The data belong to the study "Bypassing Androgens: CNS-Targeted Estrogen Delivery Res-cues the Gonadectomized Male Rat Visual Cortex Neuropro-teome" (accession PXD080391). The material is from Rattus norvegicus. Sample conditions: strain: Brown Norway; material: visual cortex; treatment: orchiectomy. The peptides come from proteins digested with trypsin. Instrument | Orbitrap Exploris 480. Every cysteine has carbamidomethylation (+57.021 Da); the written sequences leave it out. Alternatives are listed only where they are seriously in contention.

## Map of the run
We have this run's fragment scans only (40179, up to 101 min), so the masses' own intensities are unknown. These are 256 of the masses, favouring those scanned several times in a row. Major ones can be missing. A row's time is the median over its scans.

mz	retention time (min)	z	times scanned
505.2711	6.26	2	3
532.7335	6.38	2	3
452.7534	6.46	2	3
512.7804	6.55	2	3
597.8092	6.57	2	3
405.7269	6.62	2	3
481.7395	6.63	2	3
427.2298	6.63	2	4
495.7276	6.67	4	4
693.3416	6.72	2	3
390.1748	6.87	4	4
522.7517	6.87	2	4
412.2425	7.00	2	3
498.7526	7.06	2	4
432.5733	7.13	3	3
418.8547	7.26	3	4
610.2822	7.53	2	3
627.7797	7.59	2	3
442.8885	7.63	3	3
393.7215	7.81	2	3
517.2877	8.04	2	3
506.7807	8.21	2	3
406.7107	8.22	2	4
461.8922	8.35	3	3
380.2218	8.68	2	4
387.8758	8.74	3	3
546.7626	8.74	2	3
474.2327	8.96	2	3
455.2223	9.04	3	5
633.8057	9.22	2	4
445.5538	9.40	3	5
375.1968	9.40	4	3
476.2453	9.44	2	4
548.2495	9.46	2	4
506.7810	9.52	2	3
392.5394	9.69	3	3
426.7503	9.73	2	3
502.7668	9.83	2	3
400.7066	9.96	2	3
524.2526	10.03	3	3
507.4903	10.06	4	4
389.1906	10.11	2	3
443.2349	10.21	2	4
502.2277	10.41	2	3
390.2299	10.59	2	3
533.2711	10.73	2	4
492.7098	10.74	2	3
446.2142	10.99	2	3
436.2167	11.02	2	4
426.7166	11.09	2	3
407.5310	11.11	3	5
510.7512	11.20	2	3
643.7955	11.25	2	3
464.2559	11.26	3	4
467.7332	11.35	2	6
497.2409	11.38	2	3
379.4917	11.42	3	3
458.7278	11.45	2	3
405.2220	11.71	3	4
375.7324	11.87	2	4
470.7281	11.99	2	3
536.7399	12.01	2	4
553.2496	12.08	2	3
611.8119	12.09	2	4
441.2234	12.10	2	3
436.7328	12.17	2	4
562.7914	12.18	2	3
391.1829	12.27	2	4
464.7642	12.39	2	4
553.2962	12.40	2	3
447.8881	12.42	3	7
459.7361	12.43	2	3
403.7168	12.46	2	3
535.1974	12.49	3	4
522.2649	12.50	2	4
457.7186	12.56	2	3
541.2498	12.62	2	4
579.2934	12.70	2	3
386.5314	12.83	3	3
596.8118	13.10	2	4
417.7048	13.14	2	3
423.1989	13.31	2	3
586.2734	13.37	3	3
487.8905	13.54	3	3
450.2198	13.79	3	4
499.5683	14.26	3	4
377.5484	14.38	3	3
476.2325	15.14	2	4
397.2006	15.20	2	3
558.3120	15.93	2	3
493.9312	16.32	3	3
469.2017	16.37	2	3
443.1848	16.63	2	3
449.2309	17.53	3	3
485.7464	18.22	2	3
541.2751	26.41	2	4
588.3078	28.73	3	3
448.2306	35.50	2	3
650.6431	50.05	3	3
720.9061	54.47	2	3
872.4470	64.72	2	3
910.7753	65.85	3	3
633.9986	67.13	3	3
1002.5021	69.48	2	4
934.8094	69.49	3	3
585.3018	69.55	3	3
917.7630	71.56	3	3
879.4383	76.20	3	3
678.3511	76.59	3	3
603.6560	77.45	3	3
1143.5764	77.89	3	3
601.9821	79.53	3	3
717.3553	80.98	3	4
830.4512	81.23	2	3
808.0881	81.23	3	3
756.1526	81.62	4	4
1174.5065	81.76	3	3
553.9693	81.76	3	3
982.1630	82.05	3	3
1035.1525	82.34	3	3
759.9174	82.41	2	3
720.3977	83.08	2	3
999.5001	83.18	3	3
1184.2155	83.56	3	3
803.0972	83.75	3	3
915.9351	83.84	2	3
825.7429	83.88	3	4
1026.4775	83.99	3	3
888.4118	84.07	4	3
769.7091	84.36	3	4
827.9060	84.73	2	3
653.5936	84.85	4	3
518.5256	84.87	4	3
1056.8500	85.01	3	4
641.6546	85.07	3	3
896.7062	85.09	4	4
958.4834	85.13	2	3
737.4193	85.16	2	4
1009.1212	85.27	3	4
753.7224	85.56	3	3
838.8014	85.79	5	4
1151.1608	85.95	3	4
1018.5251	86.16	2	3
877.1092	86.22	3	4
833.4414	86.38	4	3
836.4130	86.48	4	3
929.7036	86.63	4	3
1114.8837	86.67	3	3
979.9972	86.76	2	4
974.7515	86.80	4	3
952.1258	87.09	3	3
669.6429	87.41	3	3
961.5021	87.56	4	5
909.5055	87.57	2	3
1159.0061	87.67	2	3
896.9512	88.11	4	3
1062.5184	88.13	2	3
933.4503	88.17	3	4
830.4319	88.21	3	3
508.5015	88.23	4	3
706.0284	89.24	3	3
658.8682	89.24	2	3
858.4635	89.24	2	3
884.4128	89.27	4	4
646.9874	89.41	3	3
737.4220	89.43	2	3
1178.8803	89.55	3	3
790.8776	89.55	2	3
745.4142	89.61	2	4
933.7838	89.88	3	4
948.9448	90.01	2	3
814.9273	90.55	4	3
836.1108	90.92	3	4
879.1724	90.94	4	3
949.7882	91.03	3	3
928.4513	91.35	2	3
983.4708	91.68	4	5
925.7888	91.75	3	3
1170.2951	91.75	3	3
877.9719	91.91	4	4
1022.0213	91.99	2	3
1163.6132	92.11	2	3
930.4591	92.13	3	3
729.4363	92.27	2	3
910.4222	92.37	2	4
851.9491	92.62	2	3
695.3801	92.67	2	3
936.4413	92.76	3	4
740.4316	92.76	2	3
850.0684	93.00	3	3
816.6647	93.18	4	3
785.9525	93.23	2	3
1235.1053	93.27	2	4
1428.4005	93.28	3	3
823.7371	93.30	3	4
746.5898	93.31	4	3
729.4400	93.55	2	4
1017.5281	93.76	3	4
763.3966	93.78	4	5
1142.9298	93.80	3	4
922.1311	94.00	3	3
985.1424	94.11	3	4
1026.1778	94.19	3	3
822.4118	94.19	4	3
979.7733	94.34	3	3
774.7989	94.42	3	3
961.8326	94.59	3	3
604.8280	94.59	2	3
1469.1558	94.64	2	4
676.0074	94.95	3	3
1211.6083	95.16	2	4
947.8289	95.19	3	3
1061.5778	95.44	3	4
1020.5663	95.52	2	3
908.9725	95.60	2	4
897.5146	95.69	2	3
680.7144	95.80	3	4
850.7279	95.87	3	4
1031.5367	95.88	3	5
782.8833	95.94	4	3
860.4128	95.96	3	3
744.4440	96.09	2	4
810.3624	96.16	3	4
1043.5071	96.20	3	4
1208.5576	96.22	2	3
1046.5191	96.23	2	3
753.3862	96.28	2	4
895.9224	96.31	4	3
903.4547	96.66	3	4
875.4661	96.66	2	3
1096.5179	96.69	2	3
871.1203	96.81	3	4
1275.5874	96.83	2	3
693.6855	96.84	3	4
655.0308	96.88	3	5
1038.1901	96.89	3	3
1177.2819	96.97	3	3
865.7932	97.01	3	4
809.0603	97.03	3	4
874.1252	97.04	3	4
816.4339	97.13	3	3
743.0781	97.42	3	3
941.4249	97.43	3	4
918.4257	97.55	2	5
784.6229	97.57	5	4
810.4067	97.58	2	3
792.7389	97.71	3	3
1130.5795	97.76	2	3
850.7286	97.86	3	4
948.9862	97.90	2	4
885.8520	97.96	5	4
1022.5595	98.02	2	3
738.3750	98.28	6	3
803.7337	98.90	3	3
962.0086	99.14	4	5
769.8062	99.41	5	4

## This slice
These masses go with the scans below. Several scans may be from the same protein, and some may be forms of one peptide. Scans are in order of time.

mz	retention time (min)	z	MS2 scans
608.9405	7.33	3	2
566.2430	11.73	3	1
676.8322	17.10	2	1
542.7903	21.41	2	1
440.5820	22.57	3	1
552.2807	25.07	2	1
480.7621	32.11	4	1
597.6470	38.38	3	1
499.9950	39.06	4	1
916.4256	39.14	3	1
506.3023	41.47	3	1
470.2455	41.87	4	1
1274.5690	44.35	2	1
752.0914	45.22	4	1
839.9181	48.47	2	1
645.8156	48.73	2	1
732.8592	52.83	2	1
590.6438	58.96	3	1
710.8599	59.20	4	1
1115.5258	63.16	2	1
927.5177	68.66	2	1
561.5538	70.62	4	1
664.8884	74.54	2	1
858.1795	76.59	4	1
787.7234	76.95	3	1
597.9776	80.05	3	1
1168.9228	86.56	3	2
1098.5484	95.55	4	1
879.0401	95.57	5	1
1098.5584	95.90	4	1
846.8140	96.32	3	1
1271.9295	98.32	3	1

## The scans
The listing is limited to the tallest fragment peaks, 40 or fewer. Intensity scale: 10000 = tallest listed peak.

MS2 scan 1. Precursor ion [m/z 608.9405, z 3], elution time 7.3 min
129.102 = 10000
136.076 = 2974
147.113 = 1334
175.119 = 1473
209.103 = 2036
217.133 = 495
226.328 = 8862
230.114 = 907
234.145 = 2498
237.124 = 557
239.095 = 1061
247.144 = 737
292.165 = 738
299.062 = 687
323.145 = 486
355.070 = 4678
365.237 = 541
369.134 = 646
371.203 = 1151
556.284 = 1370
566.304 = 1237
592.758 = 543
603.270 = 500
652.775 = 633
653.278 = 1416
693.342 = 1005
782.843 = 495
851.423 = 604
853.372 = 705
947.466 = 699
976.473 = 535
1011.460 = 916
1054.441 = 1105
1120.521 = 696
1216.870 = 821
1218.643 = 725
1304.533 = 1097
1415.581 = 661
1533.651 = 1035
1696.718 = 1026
Possible peptides:
* KYTQSYSNCHGQHSK [0.99]
Protein: Alpha-1-macroglobulin (A1m, Q63041)
Matched peaks: 147.113 -> y1 +K, 234.145 -> y2 +S, 371.203 -> y3 +H, 556.284 -> y5 +GQ, 693.342 -> y6 +H, 853.372 -> y7 +C, 1054.441 -> y9 +SN, 1304.533 -> y11 +SY, 652.775 -> y11^2, 1533.651 -> y13 +TQ, 1696.718 -> y14 +Y, 292.165 -> b2 +KY, 129.102 -> y1-H2O, 1415.581 -> y12-NH3, 603.270 -> precursor-NH3^3, 323.145 -> internal HGQ, 136.076 -> imm. Y

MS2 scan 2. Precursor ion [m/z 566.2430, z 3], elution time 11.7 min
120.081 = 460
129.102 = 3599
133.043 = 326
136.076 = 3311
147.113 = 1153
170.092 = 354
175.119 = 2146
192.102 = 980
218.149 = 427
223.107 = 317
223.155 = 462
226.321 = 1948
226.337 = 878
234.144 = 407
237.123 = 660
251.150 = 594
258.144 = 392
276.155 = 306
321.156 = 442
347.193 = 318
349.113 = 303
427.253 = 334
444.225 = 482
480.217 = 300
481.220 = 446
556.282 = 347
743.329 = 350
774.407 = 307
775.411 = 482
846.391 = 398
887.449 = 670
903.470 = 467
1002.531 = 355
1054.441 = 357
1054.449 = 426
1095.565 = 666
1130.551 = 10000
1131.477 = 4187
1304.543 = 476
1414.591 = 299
Against scan 1, the neutral mass is about 128.09 Da lighter. Shared peaks include scan 1's y1, y2, y5, y9 and y11.
Possible peptides:
* YTQSYSNCHGQHSK [0.90]
Protein: Alpha-1-macroglobulin (A1m, Q63041)
Matched peaks: 147.113 -> y1 +K, 234.144 -> y2 +S, 556.282 -> y5 +GQH, 1054.449 -> y9, 1304.543 -> y11 +SY, 129.102 -> y1-H2O, 1414.591 -> y12-H2O, 237.123 -> a2, 133.043 -> imm. C(cam), 136.076 -> imm. Y

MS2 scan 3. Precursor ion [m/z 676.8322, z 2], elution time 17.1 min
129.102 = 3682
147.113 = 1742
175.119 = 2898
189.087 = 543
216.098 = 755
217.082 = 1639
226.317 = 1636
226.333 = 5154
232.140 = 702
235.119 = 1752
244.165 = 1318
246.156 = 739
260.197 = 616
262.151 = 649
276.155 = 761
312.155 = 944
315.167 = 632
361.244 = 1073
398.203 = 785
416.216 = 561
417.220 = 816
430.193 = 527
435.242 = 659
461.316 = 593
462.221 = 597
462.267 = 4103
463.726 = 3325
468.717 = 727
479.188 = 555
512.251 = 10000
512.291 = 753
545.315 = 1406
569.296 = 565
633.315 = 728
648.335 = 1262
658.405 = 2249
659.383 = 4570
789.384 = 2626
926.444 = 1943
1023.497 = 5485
Possible peptides:
* DTLPHEDQGKGR [0.99]
Protein: Serine protease inhibitor A3K (Serpina3k, P05545)
Matched peaks: 175.119 -> y1 +R, 232.140 -> y2 +G, 545.315 -> y5 +QGK, 789.384 -> y7 +ED, 926.444 -> y8 +H, 463.726 -> y8^2, 1023.497 -> y9 +P, 512.251 -> y9^2, 217.082 -> b2 +DT, 312.155 -> b3-H2O, 189.087 -> a2, 235.119 -> internal PH, 479.188 -> internal PHED

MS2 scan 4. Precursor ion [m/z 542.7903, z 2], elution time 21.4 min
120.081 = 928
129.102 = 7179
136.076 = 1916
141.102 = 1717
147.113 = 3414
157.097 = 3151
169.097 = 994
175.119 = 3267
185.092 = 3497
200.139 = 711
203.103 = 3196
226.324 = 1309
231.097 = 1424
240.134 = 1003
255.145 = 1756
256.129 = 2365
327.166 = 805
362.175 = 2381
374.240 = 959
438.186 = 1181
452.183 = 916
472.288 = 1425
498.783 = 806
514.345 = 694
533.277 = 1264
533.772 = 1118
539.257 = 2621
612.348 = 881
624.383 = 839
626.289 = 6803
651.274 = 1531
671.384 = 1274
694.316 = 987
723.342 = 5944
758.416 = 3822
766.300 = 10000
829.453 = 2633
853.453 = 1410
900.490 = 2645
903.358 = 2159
Possible peptides:
* SPAASQAPVTR [0.99]
Protein: 3',5'-cyclic-AMP phosphodiesterase 4B (Pde4b, P14646)
Matched peaks: 175.119 -> y1 +R, 472.288 -> y4 +PVT, 671.384 -> y6 +QA, 758.416 -> y7 +S, 829.453 -> y8 +A, 900.490 -> y9 +A, 185.092 -> b2 +SP, 256.129 -> b3 +A, 327.166 -> b4 +A, 157.097 -> a2, 240.134 -> internal PAA

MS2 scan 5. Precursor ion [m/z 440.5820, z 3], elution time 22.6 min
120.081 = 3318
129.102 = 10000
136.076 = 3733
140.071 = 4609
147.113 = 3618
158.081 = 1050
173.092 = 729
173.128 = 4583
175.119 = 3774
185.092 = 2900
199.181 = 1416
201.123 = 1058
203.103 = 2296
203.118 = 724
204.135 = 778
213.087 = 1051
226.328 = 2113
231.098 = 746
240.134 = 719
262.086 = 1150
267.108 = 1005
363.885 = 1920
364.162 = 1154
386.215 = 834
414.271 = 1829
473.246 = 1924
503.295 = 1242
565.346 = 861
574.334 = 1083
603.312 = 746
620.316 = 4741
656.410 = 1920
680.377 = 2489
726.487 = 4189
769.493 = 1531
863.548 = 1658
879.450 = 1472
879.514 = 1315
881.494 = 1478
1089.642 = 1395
Possible peptides:
* ETPEHPLKQLK [0.90]
Protein: Cell cycle and apoptosis regulator 2 (Ccar2, F1LM55)
Matched peaks: 147.113 -> y1 +K, 726.487 -> y6, 863.548 -> y7 +H, 1089.642 -> y9 +PE, 363.885 -> y9^3, 231.098 -> b2 +ET, 129.102 -> y1-H2O, 213.087 -> b2-H2O, 203.103 -> a2

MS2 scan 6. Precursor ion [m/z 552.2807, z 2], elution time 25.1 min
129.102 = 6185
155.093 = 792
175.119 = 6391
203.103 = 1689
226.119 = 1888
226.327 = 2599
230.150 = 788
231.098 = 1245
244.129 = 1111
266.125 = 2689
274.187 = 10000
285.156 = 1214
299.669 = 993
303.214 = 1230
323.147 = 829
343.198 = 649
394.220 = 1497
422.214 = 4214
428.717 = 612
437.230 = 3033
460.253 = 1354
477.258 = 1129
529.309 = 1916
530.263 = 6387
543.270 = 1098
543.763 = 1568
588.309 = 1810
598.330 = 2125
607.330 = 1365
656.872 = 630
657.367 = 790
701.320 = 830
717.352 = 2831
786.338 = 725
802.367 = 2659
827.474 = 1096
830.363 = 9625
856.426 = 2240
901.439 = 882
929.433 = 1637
Possible peptides:
* TEREQGEVR [0.90]
Protein: Ubiquitin carboxyl-terminal hydrolase isozyme L1 (Uchl1, Q00981)
Matched peaks: 175.119 -> y1 +R, 274.187 -> y2 +V, 460.253 -> y4 +GE, 588.309 -> y5 +Q, 717.352 -> y6 +E, 437.230 -> y7^2 +R, 231.098 -> b2 +TE, 701.320 -> b6, 830.363 -> b7 +E, 929.433 -> b8 +V, 856.426 -> y7-NH3, 428.717 -> y7-NH3^2, 203.103 -> a2, 802.367 -> a7, 901.439 -> a8, 543.270 -> precursor-H2O^2, 543.763 -> precursor-NH3^2

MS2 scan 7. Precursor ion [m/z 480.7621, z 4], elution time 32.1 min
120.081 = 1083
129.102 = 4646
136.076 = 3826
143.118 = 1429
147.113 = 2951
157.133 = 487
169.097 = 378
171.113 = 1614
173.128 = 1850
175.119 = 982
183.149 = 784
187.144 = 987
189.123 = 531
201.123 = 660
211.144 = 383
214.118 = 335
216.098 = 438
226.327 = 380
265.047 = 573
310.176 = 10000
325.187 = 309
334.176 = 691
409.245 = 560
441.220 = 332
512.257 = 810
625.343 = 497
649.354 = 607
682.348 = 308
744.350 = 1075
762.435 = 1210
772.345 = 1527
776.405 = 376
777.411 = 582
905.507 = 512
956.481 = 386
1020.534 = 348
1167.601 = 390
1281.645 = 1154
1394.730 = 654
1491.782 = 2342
Possible peptides:
* VNTLPLNFDKAEHHRK at M+1 [0.99]
Protein: Alpha-1-macroglobulin (A1m, Q63041)
Matched peaks: 147.113 -> y1 +K, 777.411 -> y6, 905.507 -> y7 +K, 1020.534 -> y8 +D, 1167.601 -> y9 +F, 1281.645 -> y10 +N, 1394.730 -> y11 +L, 1491.782 -> y12 +P, 214.118 -> b2 +VN, 129.102 -> y1-H2O, 325.187 -> internal PLN, 120.081 -> imm. F

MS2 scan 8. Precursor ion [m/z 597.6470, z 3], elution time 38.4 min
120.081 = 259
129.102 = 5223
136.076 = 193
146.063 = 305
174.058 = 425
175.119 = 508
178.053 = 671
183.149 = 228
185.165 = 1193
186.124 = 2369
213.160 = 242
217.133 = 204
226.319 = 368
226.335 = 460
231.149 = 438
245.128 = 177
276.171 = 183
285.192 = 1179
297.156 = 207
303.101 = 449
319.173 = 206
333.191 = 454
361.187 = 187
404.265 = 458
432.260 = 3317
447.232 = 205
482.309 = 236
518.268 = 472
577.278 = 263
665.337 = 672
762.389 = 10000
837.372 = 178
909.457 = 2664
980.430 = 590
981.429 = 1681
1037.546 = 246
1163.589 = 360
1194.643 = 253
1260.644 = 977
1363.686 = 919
Possible peptides:
* VNTLPLNFDKAEHHR [0.60]
* another sequence or form [0.40]
Protein: Alpha-1-macroglobulin (A1m, Q63041), if the peptide is right
Matched peaks: 175.119 -> y1 +R, 577.278 -> y9^2, 1363.686 -> y11 +PL, 297.156 -> b3-H2O, 186.124 -> a2, 120.081 -> imm. F
Probably mixed in: VGKFPFAANSR (2+, m/z 597.32): 285.192 -> b3, 432.260 -> b4, 447.232 -> y4, 518.268 -> y5, 665.337 -> y6, 762.389 -> y7, 909.457 -> y8, 1037.546 -> y9

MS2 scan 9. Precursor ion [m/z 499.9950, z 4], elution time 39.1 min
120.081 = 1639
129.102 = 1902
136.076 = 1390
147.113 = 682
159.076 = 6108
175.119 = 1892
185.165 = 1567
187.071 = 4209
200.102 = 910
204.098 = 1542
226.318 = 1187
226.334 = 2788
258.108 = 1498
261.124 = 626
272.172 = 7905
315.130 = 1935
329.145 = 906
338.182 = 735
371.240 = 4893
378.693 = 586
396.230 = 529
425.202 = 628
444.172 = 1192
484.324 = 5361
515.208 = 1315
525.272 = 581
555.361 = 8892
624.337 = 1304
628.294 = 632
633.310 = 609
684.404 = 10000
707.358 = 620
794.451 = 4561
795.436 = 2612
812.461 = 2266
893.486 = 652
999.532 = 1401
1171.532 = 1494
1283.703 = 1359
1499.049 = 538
Possible peptides:
* QAHILLDCGEDNVCKPK [0.60]
* another sequence or form [0.40]
Protein: Integrin subunit alpha V (Itgav, F1LZX9), if the peptide is right
Matched peaks: 147.113 -> y1 +K, 200.102 -> b2 +QA, 396.230 -> b7^2, 129.102 -> y1-H2O
Probably mixed in: DAQEALVPR (2+, m/z 499.77): 175.119 -> y1, 187.071 -> b2, 272.172 -> y2, 315.130 -> b3, 371.240 -> y3, 444.172 -> b4, 484.324 -> y4, 515.208 -> b5, 555.361 -> y5, 628.294 -> b6, 684.404 -> y6, 812.461 -> y7

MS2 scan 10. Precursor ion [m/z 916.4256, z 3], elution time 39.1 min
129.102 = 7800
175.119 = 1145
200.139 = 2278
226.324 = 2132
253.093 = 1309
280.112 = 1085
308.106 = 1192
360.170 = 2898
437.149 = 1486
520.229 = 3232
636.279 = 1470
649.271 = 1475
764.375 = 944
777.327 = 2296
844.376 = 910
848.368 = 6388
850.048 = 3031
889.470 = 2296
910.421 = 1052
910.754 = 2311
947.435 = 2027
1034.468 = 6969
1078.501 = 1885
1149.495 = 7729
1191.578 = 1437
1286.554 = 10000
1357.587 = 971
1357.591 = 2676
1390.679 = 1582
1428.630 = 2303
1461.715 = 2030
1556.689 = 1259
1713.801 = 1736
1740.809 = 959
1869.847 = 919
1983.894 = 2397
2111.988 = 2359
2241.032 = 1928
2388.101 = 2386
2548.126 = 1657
Possible peptides:
* AKCFEKNEAIQAAHDSVAQEGQCR [0.99]
Protein: Ubiquitin carboxyl-terminal hydrolase isozyme L1 (Uchl1, Q00981)
Matched peaks: 175.119 -> y1 +R, 520.229 -> y4 +GQC, 649.271 -> y5 +E, 777.327 -> y6 +Q, 848.368 -> y7 +A, 947.435 -> y8 +V, 1034.468 -> y9 +S, 1149.495 -> y10 +D, 1286.554 -> y11 +H, 1357.591 -> y12 +A, 1428.630 -> y13 +A, 1556.689 -> y14 +Q, 1740.809 -> y16 +AI, 1869.847 -> y17 +E, 1983.894 -> y18 +N, 2111.988 -> y19 +K, 2241.032 -> y20 +E, 2388.101 -> y21 +F, 2548.126 -> y22 +C, 850.048 -> y22^3, 200.139 -> b2 +AK, 360.170 -> b3 +C, 636.279 -> b5 +FE, 764.375 -> b6 +K, 1078.501 -> b9 +NEA, 1191.578 -> b10 +I, 1390.679 -> b12 +QA, 1461.715 -> b13 +A, 1713.801 -> b15 +HD, 910.421 -> precursor-H2O^3, 910.754 -> precursor-NH3^3, 253.093 -> internal HD, 280.112 -> internal CF-CO, 308.106 -> internal CF, 437.149 -> internal CFE

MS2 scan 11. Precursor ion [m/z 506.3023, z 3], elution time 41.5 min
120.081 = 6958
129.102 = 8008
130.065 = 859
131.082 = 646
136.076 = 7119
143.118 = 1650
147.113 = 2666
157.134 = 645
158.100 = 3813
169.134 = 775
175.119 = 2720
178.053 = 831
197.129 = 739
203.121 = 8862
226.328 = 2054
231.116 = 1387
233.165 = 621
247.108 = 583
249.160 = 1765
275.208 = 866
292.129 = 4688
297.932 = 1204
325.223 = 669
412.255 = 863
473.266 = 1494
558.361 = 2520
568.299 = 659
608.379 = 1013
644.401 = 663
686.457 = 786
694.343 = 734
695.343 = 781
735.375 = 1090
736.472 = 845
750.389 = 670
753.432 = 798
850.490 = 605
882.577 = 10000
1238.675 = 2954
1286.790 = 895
Possible peptides:
* MVSGFIPVKPSVKK [0.90]
Protein: Alpha-1-macroglobulin (A1m, Q63041)
Matched peaks: 147.113 -> y1 +K, 275.208 -> y2 +K, 558.361 -> y5 +PSV, 686.457 -> y6 +K, 882.577 -> y8 +PV, 1286.790 -> y12, 231.116 -> b2 +MV, 129.102 -> y1-H2O, 203.121 -> a2, 292.129 -> internal SGF, 325.223 -> internal PVK, 412.255 -> internal VKPS, 608.379 -> internal PVKPSV, 120.081 -> imm. F

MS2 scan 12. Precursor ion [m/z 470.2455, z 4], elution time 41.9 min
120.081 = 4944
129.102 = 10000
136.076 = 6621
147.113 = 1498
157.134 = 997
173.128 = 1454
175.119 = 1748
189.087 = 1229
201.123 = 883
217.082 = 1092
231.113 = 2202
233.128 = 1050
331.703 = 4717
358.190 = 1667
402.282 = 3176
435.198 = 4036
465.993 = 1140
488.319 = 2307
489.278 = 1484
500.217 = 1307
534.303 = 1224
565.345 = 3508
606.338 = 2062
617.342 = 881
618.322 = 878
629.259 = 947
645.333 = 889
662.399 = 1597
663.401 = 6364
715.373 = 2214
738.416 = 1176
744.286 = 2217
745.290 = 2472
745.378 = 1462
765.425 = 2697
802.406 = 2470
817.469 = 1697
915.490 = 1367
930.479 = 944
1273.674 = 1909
Possible peptides:
* QFLSETEKLSPEDRAK [0.99]
Protein: Ubiquitin carboxyl-terminal hydrolase isozyme L1 (Uchl1, Q00981)
Matched peaks: 147.113 -> y1 +K, 489.278 -> y4 +DRA, 618.322 -> y5 +E, 715.373 -> y6 +P, 358.190 -> y6^2, 802.406 -> y7 +S, 915.490 -> y8 +L, 1273.674 -> y11 +TEK, 745.378 -> y13^2 +SE, 129.102 -> y1-H2O, 201.123 -> y2-NH3, 465.993 -> precursor-NH3^4, 120.081 -> imm. F

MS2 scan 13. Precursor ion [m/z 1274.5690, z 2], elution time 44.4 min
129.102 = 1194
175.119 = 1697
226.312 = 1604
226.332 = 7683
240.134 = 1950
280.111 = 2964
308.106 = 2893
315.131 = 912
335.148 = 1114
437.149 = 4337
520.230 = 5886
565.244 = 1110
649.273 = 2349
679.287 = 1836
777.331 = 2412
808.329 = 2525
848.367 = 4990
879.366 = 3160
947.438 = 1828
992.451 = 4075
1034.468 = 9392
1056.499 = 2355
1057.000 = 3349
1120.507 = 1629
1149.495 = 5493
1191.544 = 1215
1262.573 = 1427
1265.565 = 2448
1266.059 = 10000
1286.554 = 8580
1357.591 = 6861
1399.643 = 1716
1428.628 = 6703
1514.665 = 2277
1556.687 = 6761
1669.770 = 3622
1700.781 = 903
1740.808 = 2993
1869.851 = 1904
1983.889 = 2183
Against scan 10, this peptide measures about 199.13 Da lighter. Recurring here: that scan's y10, y11, y12, y13, y14, y16, y17 and y18. Moved by the same mass: that scan's b5 to 437.149 (b3 here), b6 to 565.244 (b4 here), b9 to 879.366 (b7 here), b10 to 992.451 (b8 here), b12 to 1191.544 (b10 here).
Possible peptides:
* CFEKNEAIQAAHDSVAQEGQCR [0.99]
Protein: Ubiquitin carboxyl-terminal hydrolase isozyme L1 (Uchl1, Q00981)
Matched peaks: 175.119 -> y1 +R, 335.148 -> y2 +C, 520.230 -> y4 +GQ, 649.273 -> y5 +E, 777.331 -> y6 +Q, 848.367 -> y7 +A, 947.438 -> y8 +V, 1034.468 -> y9 +S, 1149.495 -> y10 +D, 1286.554 -> y11 +H, 1357.591 -> y12 +A, 1428.628 -> y13 +A, 1556.687 -> y14 +Q, 1669.770 -> y15 +I, 1740.808 -> y16 +A, 1869.851 -> y17 +E, 1983.889 -> y18 +N, 1056.499 -> y19^2 +K, 308.106 -> b2 +CF, 437.149 -> b3 +E, 565.244 -> b4 +K, 679.287 -> b5 +N, 808.329 -> b6 +E, 879.366 -> b7 +A, 992.451 -> b8 +I, 1120.507 -> b9 +Q, 1191.544 -> b10 +A, 1262.573 -> b11 +A, 1399.643 -> b12 +H, 1514.665 -> b13 +D, 1700.781 -> b15 +SV, 280.111 -> a2, 1265.565 -> precursor-H2O^2, 1266.059 -> precursor-NH3^2, 315.131 -> internal NEA, 1057.000 -> y19^2 isotope

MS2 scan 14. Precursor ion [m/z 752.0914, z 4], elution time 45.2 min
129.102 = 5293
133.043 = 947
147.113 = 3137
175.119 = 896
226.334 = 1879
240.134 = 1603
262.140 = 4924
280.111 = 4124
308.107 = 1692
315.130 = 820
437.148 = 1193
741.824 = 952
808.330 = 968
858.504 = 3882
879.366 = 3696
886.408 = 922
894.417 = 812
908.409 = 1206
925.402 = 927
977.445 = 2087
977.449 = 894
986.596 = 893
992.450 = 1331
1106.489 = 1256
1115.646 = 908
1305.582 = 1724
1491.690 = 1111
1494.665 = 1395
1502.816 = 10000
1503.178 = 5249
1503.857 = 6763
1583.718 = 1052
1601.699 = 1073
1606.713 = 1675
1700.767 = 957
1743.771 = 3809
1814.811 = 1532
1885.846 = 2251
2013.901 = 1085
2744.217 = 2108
Compared with scan 13, the neutral mass is about 457.21 Da heavier. The peaks in common include scan 13's b2, b3, b6, b7, b8 and b15. Shifted by that mass: that scan's y4 to 977.445 (y8 here), y5 to 1106.489 (y9 here), y7 to 1305.582 (y11 here), y9 to 1491.690 (y13 here), y10 to 1606.713 (y14 here).
Possible peptides:
* CFEKNEAIQAAHDSVAQEGQCRVDDK [0.99]
Protein: Ubiquitin carboxyl-terminal hydrolase isozyme L1 (Uchl1, Q00981)
Matched peaks: 147.113 -> y1 +K, 262.140 -> y2 +D, 977.445 -> y8, 1106.489 -> y9 +E, 1305.582 -> y11 +AQ, 1491.690 -> y13 +SV, 1606.713 -> y14 +D, 1743.771 -> y15 +H, 1814.811 -> y16 +A, 1885.846 -> y17 +A, 2013.901 -> y18 +Q, 308.107 -> b2 +CF, 437.148 -> b3 +E, 808.330 -> b6 +KNE, 879.366 -> b7 +A, 992.450 -> b8 +I, 1601.699 -> b14, 1700.767 -> b15 +V, 886.408 -> b16^2 +A, 2744.217 -> b24, 129.102 -> y1-H2O, 133.043 -> a1, 280.111 -> a2, 1503.178 -> precursor^2, 315.130 -> internal NEA

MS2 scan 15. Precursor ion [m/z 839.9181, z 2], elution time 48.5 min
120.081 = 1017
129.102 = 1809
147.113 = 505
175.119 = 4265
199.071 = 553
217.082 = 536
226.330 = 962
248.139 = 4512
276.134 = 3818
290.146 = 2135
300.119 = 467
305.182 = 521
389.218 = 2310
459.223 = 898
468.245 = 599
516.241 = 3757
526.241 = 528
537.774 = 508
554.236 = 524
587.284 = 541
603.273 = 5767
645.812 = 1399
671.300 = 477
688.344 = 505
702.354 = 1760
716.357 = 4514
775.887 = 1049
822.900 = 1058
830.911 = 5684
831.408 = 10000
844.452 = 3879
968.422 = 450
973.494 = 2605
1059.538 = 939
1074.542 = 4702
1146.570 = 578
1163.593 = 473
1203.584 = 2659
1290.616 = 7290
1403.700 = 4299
Against scan 12, this peptide measures about 199.13 Da lighter. Shifted by that mass: that scan's y4 to 290.146 (y2 here), y6 to 516.241 (y4 here), y7 to 603.273 (y5 here), y8 to 716.357 (y6 here), y11 to 1074.542 (y9 here).
Possible peptides:
* QFLSETEKLSPEDR [0.99]
Protein: Ubiquitin carboxyl-terminal hydrolase isozyme L1 (Uchl1, Q00981)
Matched peaks: 175.119 -> y1 +R, 290.146 -> y2 +D, 516.241 -> y4 +PE, 603.273 -> y5 +S, 716.357 -> y6 +L, 844.452 -> y7 +K, 973.494 -> y8 +E, 1074.542 -> y9 +T, 537.774 -> y9^2, 1203.584 -> y10 +E, 1290.616 -> y11 +S, 645.812 -> y11^2, 1403.700 -> y12 +L, 702.354 -> y12^2, 775.887 -> y13^2 +F, 276.134 -> b2 +QF, 389.218 -> b3 +L, 1163.593 -> b10, 459.223 -> b4-NH3, 587.284 -> b5-H2O, 1059.538 -> b9-NH3, 1146.570 -> b10-NH3, 248.139 -> a2, 830.911 -> precursor-H2O^2, 831.408 -> precursor-NH3^2, 199.071 -> internal SE-H2O, 217.082 -> internal SE, 120.081 -> imm. F

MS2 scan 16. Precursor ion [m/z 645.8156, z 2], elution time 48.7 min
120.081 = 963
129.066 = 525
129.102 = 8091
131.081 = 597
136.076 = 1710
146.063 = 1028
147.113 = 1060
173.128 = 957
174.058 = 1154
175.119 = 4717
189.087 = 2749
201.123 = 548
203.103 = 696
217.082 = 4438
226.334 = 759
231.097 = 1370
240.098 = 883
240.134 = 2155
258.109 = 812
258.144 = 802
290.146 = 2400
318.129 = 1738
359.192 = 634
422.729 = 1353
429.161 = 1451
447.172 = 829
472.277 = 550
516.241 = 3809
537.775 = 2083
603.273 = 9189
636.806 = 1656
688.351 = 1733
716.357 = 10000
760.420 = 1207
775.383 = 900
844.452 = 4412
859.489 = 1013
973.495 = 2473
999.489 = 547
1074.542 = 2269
Compared with scan 15, the neutral mass is about 388.20 Da lighter. The peaks in common include that scan's y2, y4, y5, y6, y7, y8, y9 and y9^2. Shifted by that mass: that scan's b10 to 775.383 (b7 here).
Possible peptides:
* SETEKLSPEDR [0.99]
Protein: Ubiquitin carboxyl-terminal hydrolase isozyme L1 (Uchl1, Q00981)
Matched peaks: 175.119 -> y1 +R, 290.146 -> y2 +D, 516.241 -> y4 +PE, 603.273 -> y5 +S, 716.357 -> y6 +L, 844.452 -> y7 +K, 422.729 -> y7^2, 973.495 -> y8 +E, 1074.542 -> y9 +T, 537.775 -> y9^2, 217.082 -> b2 +SE, 318.129 -> b3 +T, 447.172 -> b4 +E, 688.351 -> b6 +KL, 775.383 -> b7 +S, 429.161 -> b4-H2O, 189.087 -> a2, 636.806 -> precursor-H2O^2, 173.128 -> internal LS-CO, 201.123 -> internal LS, 203.103 -> internal ET-CO, 231.097 -> internal ET, 240.134 -> internal EK-H2O, 258.144 -> internal EK, 359.192 -> internal TEK, 472.277 -> internal TEKL

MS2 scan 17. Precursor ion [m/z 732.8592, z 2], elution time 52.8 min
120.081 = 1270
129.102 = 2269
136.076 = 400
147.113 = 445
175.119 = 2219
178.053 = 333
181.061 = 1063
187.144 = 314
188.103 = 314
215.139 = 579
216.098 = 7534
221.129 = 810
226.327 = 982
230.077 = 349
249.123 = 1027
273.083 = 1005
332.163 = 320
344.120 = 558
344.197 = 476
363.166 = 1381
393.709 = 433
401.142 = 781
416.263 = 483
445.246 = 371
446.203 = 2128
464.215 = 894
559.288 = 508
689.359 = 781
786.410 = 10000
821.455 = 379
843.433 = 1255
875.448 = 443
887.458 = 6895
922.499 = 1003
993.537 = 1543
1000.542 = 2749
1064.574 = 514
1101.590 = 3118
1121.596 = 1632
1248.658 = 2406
Possible peptides:
* QAVM[Oxidation]TFPEELQR [0.50]
* another sequence or form [0.50]
Protein: MYCBP-associated protein (Mycbpap, Q69CM7), if the peptide is right
Matched peaks: 175.119 -> y1 +R, 416.263 -> y3 +LQ, 446.203 -> b4, 120.081 -> imm. F
Probably mixed in: SQFTITPGSEQIR (2+, m/z 732.38): 216.098 -> b2, 363.166 -> b3, 464.215 -> b4, 689.359 -> y6, 786.410 -> y7, 887.458 -> y8, 1000.542 -> y9, 1101.590 -> y10, 1248.658 -> y11

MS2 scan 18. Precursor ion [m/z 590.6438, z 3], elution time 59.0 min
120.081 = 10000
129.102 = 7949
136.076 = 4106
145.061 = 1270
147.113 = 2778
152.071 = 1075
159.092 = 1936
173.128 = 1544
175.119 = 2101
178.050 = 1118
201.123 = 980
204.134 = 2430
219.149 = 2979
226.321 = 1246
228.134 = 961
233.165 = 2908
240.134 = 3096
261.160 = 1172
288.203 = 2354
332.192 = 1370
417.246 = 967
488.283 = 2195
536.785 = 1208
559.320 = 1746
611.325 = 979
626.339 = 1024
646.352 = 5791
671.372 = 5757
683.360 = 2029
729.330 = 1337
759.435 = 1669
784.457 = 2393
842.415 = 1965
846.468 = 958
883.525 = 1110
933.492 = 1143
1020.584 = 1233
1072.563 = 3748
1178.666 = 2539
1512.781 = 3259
Possible peptides:
* GSIFNSGSHVLPLEQGK [0.99]
Protein: Alpha-1-macroglobulin (A1m, Q63041)
Matched peaks: 147.113 -> y1 +K, 204.134 -> y2 +G, 332.192 -> y3 +Q, 671.372 -> y6 +PLE, 784.457 -> y7 +L, 883.525 -> y8 +V, 1020.584 -> y9 +H, 626.339 -> y12^2 +SGS, 683.360 -> y13^2 +N, 1512.781 -> y14 +F, 145.061 -> b2 +GS, 129.102 -> y1-H2O, 240.134 -> b3-H2O, 173.128 -> internal SI-CO, 201.123 -> internal SI, 233.165 -> internal IF-CO, 261.160 -> internal IF, 120.081 -> imm. F

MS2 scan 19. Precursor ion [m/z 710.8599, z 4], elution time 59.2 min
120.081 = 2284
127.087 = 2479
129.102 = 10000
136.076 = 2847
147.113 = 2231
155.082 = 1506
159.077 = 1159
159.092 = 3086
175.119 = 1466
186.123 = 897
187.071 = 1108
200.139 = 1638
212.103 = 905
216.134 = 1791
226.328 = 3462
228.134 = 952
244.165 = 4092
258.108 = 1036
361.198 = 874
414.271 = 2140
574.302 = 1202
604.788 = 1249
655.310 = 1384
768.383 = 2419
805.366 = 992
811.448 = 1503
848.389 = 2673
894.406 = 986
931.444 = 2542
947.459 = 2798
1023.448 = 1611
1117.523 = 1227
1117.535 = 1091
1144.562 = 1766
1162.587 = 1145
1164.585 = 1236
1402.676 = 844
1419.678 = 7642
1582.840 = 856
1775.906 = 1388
Possible peptides:
* VSKDEVQNEGTAAEADSPLKEDGLLPK [0.60]
* another sequence or form [0.40]
Protein: Cell cycle and apoptosis regulator 2 (Ccar2, F1LM55), if the peptide is right
Matched peaks: 147.113 -> y1 +K, 244.165 -> y2 +P, 1582.840 -> y15, 129.102 -> y1-H2O, 768.383 -> b7-H2O

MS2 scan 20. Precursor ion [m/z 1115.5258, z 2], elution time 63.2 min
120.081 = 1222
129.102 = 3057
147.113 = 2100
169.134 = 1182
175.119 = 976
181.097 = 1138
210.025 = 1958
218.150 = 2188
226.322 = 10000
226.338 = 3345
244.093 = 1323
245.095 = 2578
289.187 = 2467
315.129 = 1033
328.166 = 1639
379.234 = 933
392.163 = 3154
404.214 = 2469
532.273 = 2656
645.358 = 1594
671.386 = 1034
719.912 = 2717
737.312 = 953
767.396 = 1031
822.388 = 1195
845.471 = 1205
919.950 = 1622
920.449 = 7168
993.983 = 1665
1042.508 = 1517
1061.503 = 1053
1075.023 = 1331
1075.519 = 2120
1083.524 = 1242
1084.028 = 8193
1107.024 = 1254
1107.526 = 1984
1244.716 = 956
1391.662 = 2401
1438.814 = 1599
Possible peptides:
* M[Oxidation]PFPVNHGASSEDSLLQDAAK [0.99]
Protein: Ubiquitin carboxyl-terminal hydrolase isozyme L1 (Uchl1, Q00981)
Matched peaks: 147.113 -> y1 +K, 218.150 -> y2 +A, 289.187 -> y3 +A, 404.214 -> y4 +D, 532.273 -> y5 +Q, 645.358 -> y6 +L, 845.471 -> y8 +SL, 1391.662 -> y14, 919.950 -> y18^2, 245.095 -> b2 +M[Oxidation]P, 392.163 -> b3 +F, 129.102 -> y1-H2O, 181.097 -> b2-CH4SO, 328.166 -> b3-CH4SO, 1083.524 -> precursor-CH4SO^2, 1107.024 -> precursor-NH3^2, 315.129 -> internal QDA, 120.081 -> imm. F, 1107.526 -> precursor-NH3^2 isotope

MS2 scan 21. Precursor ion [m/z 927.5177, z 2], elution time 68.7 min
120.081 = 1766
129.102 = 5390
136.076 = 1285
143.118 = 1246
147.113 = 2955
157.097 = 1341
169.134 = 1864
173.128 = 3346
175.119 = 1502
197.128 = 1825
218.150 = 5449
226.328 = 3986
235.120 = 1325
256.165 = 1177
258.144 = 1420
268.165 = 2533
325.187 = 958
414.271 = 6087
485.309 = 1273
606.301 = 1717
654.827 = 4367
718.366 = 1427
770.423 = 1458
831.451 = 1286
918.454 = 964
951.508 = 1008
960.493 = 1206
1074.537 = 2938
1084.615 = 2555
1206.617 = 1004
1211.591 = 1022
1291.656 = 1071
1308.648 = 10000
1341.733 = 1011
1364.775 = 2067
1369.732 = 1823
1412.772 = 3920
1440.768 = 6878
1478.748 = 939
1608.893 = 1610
Possible peptides:
* GVVSFPIRVEPGMAPVAK [0.90]
Protein: Alpha-1-macroglobulin (A1m, Q63041)
Matched peaks: 147.113 -> y1 +K, 218.150 -> y2 +A, 414.271 -> y4 +PV, 485.309 -> y5 +A, 770.423 -> y8 +PGM, 1364.775 -> y13, 157.097 -> b2 +GV, 256.165 -> b3 +V, 1084.615 -> b10, 1369.732 -> b13 +PGM, 1440.768 -> b14 +A, 325.187 -> b4-H2O, 129.102 -> a2, 1341.733 -> a13, 1412.772 -> a14, 169.134 -> internal PV-CO, 197.128 -> internal PV, 268.165 -> internal APV, 120.081 -> imm. F

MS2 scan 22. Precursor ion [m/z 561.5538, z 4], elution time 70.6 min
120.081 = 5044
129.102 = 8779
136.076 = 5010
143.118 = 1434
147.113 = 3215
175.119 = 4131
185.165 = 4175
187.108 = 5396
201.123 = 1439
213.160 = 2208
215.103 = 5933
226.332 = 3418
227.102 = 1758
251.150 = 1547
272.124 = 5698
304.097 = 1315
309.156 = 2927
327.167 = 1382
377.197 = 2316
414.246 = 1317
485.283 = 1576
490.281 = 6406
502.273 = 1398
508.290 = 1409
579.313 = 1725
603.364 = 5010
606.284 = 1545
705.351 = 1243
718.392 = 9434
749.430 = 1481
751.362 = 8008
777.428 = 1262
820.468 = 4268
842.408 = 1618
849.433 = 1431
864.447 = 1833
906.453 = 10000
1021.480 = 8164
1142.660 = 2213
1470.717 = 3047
Possible peptides:
* MQLKPM[Oxidation]EINPEMLNKVLAK [0.40]
* M[Oxidation]QLKPMEINPEMLNKVLAK [0.15]
* another sequence or form [0.45]
Localization is not certain.
Protein: Ubiquitin carboxyl-terminal hydrolase isozyme L1 (Uchl1, Q00981), if the peptide is right
Matched peaks (top candidate): 147.113 -> y1 +K, 1142.660 -> y10, 251.150 -> b4^2, 129.102 -> y1-H2O, 201.123 -> y2-NH3

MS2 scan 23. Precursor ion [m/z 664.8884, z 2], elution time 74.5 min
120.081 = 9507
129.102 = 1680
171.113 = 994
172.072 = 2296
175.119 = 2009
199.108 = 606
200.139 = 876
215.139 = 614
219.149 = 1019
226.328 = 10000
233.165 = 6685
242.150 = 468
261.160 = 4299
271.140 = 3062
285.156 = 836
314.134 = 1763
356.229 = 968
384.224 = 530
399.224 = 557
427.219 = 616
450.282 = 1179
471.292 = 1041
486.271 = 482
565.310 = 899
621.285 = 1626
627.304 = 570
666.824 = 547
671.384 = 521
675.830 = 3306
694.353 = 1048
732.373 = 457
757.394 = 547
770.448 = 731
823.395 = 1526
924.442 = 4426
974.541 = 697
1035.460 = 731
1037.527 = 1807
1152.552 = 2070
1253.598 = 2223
Possible peptides:
* ALGLGFVSPAQLR [0.90]
Protein: ATP synthase mitochondrial F1 complex assembly factor 1 (Predicted), isoform CRA_a (Atpaf1, A6JZ48)
Matched peaks: 175.119 -> y1 +R, 671.384 -> y6, 770.448 -> y7 +V, 974.541 -> y9 +GF, 242.150 -> b3 +ALG, 120.081 -> imm. F
Probably mixed in: LFVGNLPTDITEEDFKR (3+, m/z 665.35): 261.160 -> b2, 450.282 -> y3, 565.310 -> y4, 694.353 -> y5, 823.395 -> y6, 924.442 -> y7, 1037.527 -> y8, 1152.552 -> y9, 1253.598 -> y10

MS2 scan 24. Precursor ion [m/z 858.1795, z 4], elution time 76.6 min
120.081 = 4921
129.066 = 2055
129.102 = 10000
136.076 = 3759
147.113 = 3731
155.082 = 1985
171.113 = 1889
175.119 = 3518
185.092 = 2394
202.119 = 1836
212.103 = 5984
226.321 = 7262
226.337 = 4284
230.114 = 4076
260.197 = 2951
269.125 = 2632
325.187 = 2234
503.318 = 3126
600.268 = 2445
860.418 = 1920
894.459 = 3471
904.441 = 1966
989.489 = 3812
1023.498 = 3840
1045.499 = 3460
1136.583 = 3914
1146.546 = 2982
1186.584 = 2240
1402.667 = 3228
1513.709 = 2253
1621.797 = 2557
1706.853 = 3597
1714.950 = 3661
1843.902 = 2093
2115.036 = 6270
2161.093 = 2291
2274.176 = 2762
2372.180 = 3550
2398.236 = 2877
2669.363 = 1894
Possible peptides:
* QTIGNSCGTIGLIHAVAN[Deamidated]NQDKLEFEDGSVLK [0.50]
* QTIGNSCGTIGLIHAVANN[Deamidated]QDKLEFEDGSVLK [0.25]
* QTIGNSCGTIGLIHAVANNQ[Deamidated]DKLEFEDGSVLK [0.10]
* another sequence or form [0.15]
Localization is not certain.
Protein: Ubiquitin carboxyl-terminal hydrolase isozyme L1 (Uchl1, Q00981)
Matched peaks (top candidate): 147.113 -> y1 +K, 260.197 -> y2 +L, 503.318 -> y5 +GSV, 894.459 -> y8 +FED, 1023.498 -> y9 +E, 1136.583 -> y10 +L, 1621.797 -> y14, 904.441 -> y16^2 +AN[Deamidated], 989.489 -> y18^2 +AV, 2115.036 -> y19 +H, 2398.236 -> y22 +GLI, 2669.363 -> y25 +GTI, 230.114 -> b2 +QT, 129.102 -> y1-H2O, 212.103 -> b2-H2O, 325.187 -> b3-H2O, 202.119 -> a2, 171.113 -> internal IG, 120.081 -> imm. F

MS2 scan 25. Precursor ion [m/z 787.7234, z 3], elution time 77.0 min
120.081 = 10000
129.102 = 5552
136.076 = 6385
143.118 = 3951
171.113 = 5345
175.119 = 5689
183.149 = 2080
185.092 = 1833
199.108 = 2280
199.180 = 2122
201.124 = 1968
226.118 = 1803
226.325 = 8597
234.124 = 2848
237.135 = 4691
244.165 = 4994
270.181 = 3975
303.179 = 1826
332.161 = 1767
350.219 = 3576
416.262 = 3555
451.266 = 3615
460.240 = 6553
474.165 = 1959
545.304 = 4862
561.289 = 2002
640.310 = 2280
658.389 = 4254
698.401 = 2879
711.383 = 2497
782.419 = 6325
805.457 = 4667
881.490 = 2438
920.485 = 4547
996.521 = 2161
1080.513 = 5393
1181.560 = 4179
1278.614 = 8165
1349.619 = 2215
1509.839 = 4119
Possible peptides:
* VHLTPYAVDSPTCDFLELQR [0.99]
Protein: Cell cycle and apoptosis regulator 2 (Ccar2, F1LM55)
Matched peaks: 175.119 -> y1 +R, 303.179 -> y2 +Q, 416.262 -> y3 +L, 545.304 -> y4 +E, 658.389 -> y5 +L, 805.457 -> y6 +F, 920.485 -> y7 +D, 1080.513 -> y8 +C, 1181.560 -> y9 +T, 1278.614 -> y10 +P, 237.135 -> b2 +VH, 350.219 -> b3 +L, 451.266 -> b4 +T, 711.383 -> b6 +PY, 782.419 -> b7 +A, 881.490 -> b8 +V, 996.521 -> b9 +D, 143.118 -> internal AV-CO, 171.113 -> internal AV, 185.092 -> internal SP, 199.108 -> internal TP, 332.161 -> internal PYA, 474.165 -> internal PTCD, 120.081 -> imm. F, 136.076 -> imm. Y

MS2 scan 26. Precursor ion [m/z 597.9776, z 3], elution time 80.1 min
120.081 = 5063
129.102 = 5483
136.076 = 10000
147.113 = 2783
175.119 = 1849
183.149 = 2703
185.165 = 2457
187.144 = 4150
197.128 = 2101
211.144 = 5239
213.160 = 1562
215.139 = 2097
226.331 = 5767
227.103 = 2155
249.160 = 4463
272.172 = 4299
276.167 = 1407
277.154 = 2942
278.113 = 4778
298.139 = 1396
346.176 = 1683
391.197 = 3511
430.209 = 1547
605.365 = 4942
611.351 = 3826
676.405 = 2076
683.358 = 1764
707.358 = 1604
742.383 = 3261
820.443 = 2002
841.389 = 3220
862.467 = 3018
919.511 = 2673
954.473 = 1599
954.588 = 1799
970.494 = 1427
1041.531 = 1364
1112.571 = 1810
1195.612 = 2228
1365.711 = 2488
Possible peptides:
* YNILPEAEGEAPFTLK [0.90]
Protein: Alpha-1-macroglobulin (A1m, Q63041)
Matched peaks: 147.113 -> y1 +K, 605.365 -> y5, 676.405 -> y6 +A, 862.467 -> y8 +GE, 278.113 -> b2 +YN, 391.197 -> b3 +I, 129.102 -> y1-H2O, 298.139 -> internal PEA, 346.176 -> internal PFT, 120.081 -> imm. F, 136.076 -> imm. Y

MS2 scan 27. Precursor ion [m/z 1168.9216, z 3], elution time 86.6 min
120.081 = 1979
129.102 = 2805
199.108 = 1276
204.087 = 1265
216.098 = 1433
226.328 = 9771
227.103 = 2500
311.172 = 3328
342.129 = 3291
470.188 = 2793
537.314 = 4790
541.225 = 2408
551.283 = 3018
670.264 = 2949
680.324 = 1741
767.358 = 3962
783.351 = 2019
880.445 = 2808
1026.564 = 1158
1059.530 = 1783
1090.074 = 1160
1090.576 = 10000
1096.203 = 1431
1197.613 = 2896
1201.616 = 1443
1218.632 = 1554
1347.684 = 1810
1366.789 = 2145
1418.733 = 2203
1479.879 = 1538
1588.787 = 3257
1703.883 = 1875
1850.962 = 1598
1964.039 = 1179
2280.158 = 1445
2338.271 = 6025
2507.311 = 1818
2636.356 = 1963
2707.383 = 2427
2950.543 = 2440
Possible peptides:
* LSQPEDQAEINTGSALFIDKEQPILSEFQEK [0.99]
Protein: Serine protease inhibitor A3K (Serpina3k, P05545)
Matched peaks: 551.283 -> y4, 680.324 -> y5 +E, 767.358 -> y6 +S, 880.445 -> y7 +L, 1090.576 -> y9 +PI, 1218.632 -> y10 +Q, 1347.684 -> y11 +E, 1703.883 -> y14 +IDK, 1850.962 -> y15 +F, 1964.039 -> y16 +L, 1090.074 -> y19^2 +GSA, 2280.158 -> y20 +T, 1197.613 -> y21^2 +N, 2507.311 -> y22 +I, 2636.356 -> y23 +E, 2707.383 -> y24 +A, 1588.787 -> y28^2, 1059.530 -> y28^3, 129.102 -> y1-H2O, 1201.616 -> y10-NH3, 311.172 -> b3-H2O, 199.108 -> internal PE-CO, 216.098 -> internal SQ, 227.103 -> internal PE, 342.129 -> internal PED, 470.188 -> internal QPED, 541.225 -> internal PEDQA, 670.264 -> internal PEDQAE, 120.081 -> imm. F

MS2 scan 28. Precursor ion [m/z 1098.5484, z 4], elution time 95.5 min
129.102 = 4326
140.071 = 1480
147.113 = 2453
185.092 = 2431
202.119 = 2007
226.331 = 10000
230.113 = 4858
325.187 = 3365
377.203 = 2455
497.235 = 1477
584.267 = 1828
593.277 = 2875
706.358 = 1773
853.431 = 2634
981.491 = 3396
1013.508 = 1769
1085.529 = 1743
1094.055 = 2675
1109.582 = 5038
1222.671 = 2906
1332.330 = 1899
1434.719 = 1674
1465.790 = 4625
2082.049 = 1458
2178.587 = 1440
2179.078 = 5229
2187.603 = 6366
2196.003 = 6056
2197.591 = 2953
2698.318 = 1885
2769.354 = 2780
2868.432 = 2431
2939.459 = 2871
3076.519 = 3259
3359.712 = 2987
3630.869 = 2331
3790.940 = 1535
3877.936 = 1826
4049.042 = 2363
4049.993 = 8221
Possible peptides:
* QTIGNSCGTIGLIHAVANNQDKLEFEDGSVLKQFLSETEK [0.99]
Protein: Ubiquitin carboxyl-terminal hydrolase isozyme L1 (Uchl1, Q00981)
Matched peaks: 147.113 -> y1 +K, 377.203 -> y3 +TE, 593.277 -> y5 +SE, 706.358 -> y6 +L, 853.431 -> y7 +F, 981.491 -> y8 +Q, 1109.582 -> y9 +K, 1222.671 -> y10 +L, 1465.790 -> y13 +GSV, 2698.318 -> y23, 2769.354 -> y24 +A, 2868.432 -> y25 +V, 1434.719 -> y25^2, 2939.459 -> y26 +A, 3076.519 -> y27 +H, 3359.712 -> y30 +GLI, 3630.869 -> y33 +GTI, 3877.936 -> y35 +SC, 230.113 -> b2 +QT, 129.102 -> y1-H2O, 325.187 -> b3-H2O, 497.235 -> b5-NH3, 584.267 -> b6-NH3, 202.119 -> a2, 1094.055 -> precursor-H2O^4

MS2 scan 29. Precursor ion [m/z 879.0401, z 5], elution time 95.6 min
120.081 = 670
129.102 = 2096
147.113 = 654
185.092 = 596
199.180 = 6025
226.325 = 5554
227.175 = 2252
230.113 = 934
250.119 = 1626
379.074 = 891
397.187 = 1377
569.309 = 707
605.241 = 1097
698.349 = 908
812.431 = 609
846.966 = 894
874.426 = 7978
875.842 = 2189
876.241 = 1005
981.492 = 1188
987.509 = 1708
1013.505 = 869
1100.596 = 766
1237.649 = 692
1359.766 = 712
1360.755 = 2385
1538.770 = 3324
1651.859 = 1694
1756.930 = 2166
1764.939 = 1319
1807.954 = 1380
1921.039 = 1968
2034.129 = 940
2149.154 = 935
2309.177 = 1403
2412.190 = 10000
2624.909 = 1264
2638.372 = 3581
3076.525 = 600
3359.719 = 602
The same neutral mass as scan 28, in a different charge state and at about the same time. Recurring here: that scan's b2, y1, y8, y27 and y30.
Possible peptides:
* QTIGNSCGTIGLIHAVANNQDKLEFEDGSVLKQFLSETEK [0.60]
* another sequence or form [0.40]
Protein: Ubiquitin carboxyl-terminal hydrolase isozyme L1 (Uchl1, Q00981), if the peptide is right
Matched peaks: 147.113 -> y1 +K, 981.492 -> y8, 3076.525 -> y27, 1538.770 -> y27^2, 1651.859 -> y29^2 +LI, 3359.719 -> y30 +G, 230.113 -> b2 +QT, 129.102 -> y1-H2O, 120.081 -> imm. F

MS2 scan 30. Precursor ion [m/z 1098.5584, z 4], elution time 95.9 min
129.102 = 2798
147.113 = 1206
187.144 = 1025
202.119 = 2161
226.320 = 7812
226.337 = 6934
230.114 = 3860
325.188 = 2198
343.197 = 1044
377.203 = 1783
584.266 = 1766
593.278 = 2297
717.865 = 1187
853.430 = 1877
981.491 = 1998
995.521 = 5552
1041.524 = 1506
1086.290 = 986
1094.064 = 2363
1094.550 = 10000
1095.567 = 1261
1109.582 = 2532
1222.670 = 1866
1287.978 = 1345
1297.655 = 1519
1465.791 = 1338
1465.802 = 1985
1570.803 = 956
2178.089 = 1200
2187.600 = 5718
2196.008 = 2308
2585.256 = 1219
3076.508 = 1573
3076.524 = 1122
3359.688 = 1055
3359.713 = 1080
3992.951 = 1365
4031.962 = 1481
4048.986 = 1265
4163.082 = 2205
The same precursor as scan 28 and at about the same time. Shared peaks include scan 28's y5, y7, y8, y9, y10, y13, y27 and y30.
Possible peptides:
* QTIGNSCGTIGLIHAVANNQDKLEFEDGSVLKQFLSETEK [0.90]
Protein: Ubiquitin carboxyl-terminal hydrolase isozyme L1 (Uchl1, Q00981)
Matched peaks: 147.113 -> y1 +K, 377.203 -> y3 +TE, 593.278 -> y5 +SE, 853.430 -> y7 +FL, 981.491 -> y8 +Q, 1109.582 -> y9 +K, 1222.670 -> y10 +L, 1465.791 -> y13 +GSV, 3076.524 -> y27, 3359.713 -> y30 +GLI, 4048.986 -> y37, 230.114 -> b2 +QT, 343.197 -> b3 +I, 129.102 -> y1-H2O, 1041.524 -> y18-NH3^2, 4031.962 -> y37-NH3, 325.188 -> b3-H2O, 584.266 -> b6-NH3, 1297.655 -> b13-H2O, 717.865 -> b14-H2O^2, 202.119 -> a2

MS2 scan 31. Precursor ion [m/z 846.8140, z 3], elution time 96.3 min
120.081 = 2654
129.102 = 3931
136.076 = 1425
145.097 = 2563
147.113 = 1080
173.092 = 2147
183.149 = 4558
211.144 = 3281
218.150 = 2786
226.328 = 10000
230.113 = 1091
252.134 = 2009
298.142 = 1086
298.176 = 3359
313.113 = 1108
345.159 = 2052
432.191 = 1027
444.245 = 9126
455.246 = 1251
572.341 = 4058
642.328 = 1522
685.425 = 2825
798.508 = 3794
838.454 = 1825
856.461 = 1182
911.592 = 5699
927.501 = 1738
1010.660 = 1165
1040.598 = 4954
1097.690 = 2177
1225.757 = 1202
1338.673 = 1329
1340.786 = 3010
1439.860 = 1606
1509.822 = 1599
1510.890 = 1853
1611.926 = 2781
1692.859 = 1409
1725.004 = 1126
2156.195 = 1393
Possible peptides:
* ATPLSLCALTAVDQSVLLLKPEAK [0.99]
Protein: Alpha-1-macroglobulin (A1m, Q63041)
Matched peaks: 147.113 -> y1 +K, 218.150 -> y2 +A, 444.245 -> y4 +PE, 572.341 -> y5 +K, 685.425 -> y6 +L, 798.508 -> y7 +L, 911.592 -> y8 +L, 1010.660 -> y9 +V, 1097.690 -> y10 +S, 1225.757 -> y11 +Q, 1340.786 -> y12 +D, 1510.890 -> y14 +AV, 1611.926 -> y15 +T, 1725.004 -> y16 +L, 2156.195 -> y20, 173.092 -> b2 +AT, 927.501 -> b9, 129.102 -> y1-H2O, 252.134 -> b3-H2O, 145.097 -> a2, 183.149 -> internal PL-CO, 211.144 -> internal PL, 298.142 -> internal PEA, 298.176 -> internal PLS, 345.159 -> internal LCA, 432.191 -> internal SLCA, 642.328 -> internal PLSLCA

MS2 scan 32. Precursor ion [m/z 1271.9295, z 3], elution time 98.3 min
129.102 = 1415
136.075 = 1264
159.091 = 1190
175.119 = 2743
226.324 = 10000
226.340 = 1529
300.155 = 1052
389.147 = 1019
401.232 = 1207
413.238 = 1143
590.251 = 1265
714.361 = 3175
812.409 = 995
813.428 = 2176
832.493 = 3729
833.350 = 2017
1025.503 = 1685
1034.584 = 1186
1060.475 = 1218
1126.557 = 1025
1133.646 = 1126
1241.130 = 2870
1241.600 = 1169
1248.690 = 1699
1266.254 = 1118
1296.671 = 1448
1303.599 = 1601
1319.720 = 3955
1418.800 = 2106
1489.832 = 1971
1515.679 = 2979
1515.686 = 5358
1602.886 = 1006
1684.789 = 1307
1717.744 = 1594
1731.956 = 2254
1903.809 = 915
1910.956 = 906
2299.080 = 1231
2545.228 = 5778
Possible peptides:
* IMRPTDVPDTGLLCDLLWSDPDKDVQGWGENDR [0.90]
Protein: Serine/threonine-protein phosphatase PP1-beta catalytic subunit (Ppp1cb, P62142)
Matched peaks: 175.119 -> y1 +R, 590.251 -> y5, 833.350 -> y7 +GW, 1060.475 -> y9 +VQ, 1303.599 -> y11 +KD, 1515.679 -> y13 +PD, 1717.744 -> y15 +SD, 1903.809 -> y16 +W, 401.232 -> b3 +IMR, 714.361 -> b6 +PTD, 813.428 -> b7 +V, 1025.503 -> b9 +PD, 1126.557 -> b10 +T, 1296.671 -> b12 +GL, 1684.789 -> b15 +LCD, 1910.956 -> b17 +LL, 2299.080 -> b20 +WSD, 1266.254 -> precursor-NH3^3, 389.147 -> internal LCD, 159.091 -> imm. W

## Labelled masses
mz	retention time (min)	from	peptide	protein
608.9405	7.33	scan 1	KYTQSYSNCHGQHSK	A1m
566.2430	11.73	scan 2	YTQSYSNCHGQHSK	A1m
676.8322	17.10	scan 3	DTLPHEDQGKGR	Serpina3k
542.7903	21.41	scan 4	SPAASQAPVTR	Pde4b
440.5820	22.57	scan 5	ETPEHPLKQLK	Ccar2
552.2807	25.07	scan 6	TEREQGEVR	Uchl1
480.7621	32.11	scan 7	VNTLPLNFDKAEHHRK at M+1	A1m
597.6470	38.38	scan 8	VNTLPLNFDKAEHHR (uncertain)	A1m, if the peptide is right
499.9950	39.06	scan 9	QAHILLDCGEDNVCKPK (uncertain)	Itgav, if the peptide is right
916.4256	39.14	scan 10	AKCFEKNEAIQAAHDSVAQEGQCR	Uchl1
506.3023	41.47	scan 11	MVSGFIPVKPSVKK	A1m
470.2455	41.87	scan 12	QFLSETEKLSPEDRAK	Uchl1
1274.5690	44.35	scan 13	CFEKNEAIQAAHDSVAQEGQCR	Uchl1
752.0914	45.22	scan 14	CFEKNEAIQAAHDSVAQEGQCRVDDK	Uchl1
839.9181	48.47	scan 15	QFLSETEKLSPEDR	Uchl1
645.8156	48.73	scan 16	SETEKLSPEDR	Uchl1
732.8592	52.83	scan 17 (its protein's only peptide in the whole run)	QAVM[Oxidation]TFPEELQR (only a guess)	Mycbpap, if the peptide is right (rests on one peptide)
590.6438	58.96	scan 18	GSIFNSGSHVLPLEQGK	A1m
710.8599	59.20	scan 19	VSKDEVQNEGTAAEADSPLKEDGLLPK (uncertain)	Ccar2, if the peptide is right
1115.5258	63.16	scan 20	M[Oxidation]PFPVNHGASSEDSLLQDAAK	Uchl1
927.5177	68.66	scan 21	GVVSFPIRVEPGMAPVAK	A1m
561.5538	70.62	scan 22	MQLKPM[Oxidation]EINPEMLNKVLAK (only a guess)	Uchl1, if the peptide is right
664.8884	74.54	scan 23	ALGLGFVSPAQLR	Atpaf1
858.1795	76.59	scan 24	QTIGNSCGTIGLIHAVAN[Deamidated]NQDKLEFEDGSVLK (site uncertain)	Uchl1
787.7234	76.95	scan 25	VHLTPYAVDSPTCDFLELQR	Ccar2
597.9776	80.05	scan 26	YNILPEAEGEAPFTLK	A1m
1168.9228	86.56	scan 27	LSQPEDQAEINTGSALFIDKEQPILSEFQEK	Serpina3k
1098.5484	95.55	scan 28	QTIGNSCGTIGLIHAVANNQDKLEFEDGSVLKQFLSETEK	Uchl1
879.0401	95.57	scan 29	QTIGNSCGTIGLIHAVANNQDKLEFEDGSVLKQFLSETEK (uncertain)	Uchl1, if the peptide is right
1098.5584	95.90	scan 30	QTIGNSCGTIGLIHAVANNQDKLEFEDGSVLKQFLSETEK	Uchl1
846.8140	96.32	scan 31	ATPLSLCALTAVDQSVLLLKPEAK	A1m
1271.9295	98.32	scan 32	IMRPTDVPDTGLLCDLLWSDPDKDVQGWGENDR	Ppp1cb

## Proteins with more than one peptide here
- Scans 1, 2, 7, 11, 18, 21, 26 and 31: 8 peptides of Alpha-1-macroglobulin (A1m, Q63041). These scans cover residues 269-283, 502-518, 521-538, 588-611, 1353-1384 and 1409-1422 of its 1500 residues. Scan 8 may belong here too.
- Scans 3 and 27: 2 peptides of Serine protease inhibitor A3K (Serpina3k, P05545). These scans cover residues 27-38 and 122-152 of its 416 residues.
- Scans 5 and 25: 2 peptides of Cell cycle and apoptosis regulator 2 (Ccar2, F1LM55). These scans cover residues 226-245 and 337-347 of its 922 residues. Scan 19 may belong here too.
- Scans 6, 10, 12, 13, 14, 15, 16, 20, 24, 28 and 30: 10 peptides of Ubiquitin carboxyl-terminal hydrolase isozyme L1 (Uchl1, Q00981). These scans cover residues 84-157, 179-199 and 205-213 of its 223 residues. Scans 22 and 29 may belong here too.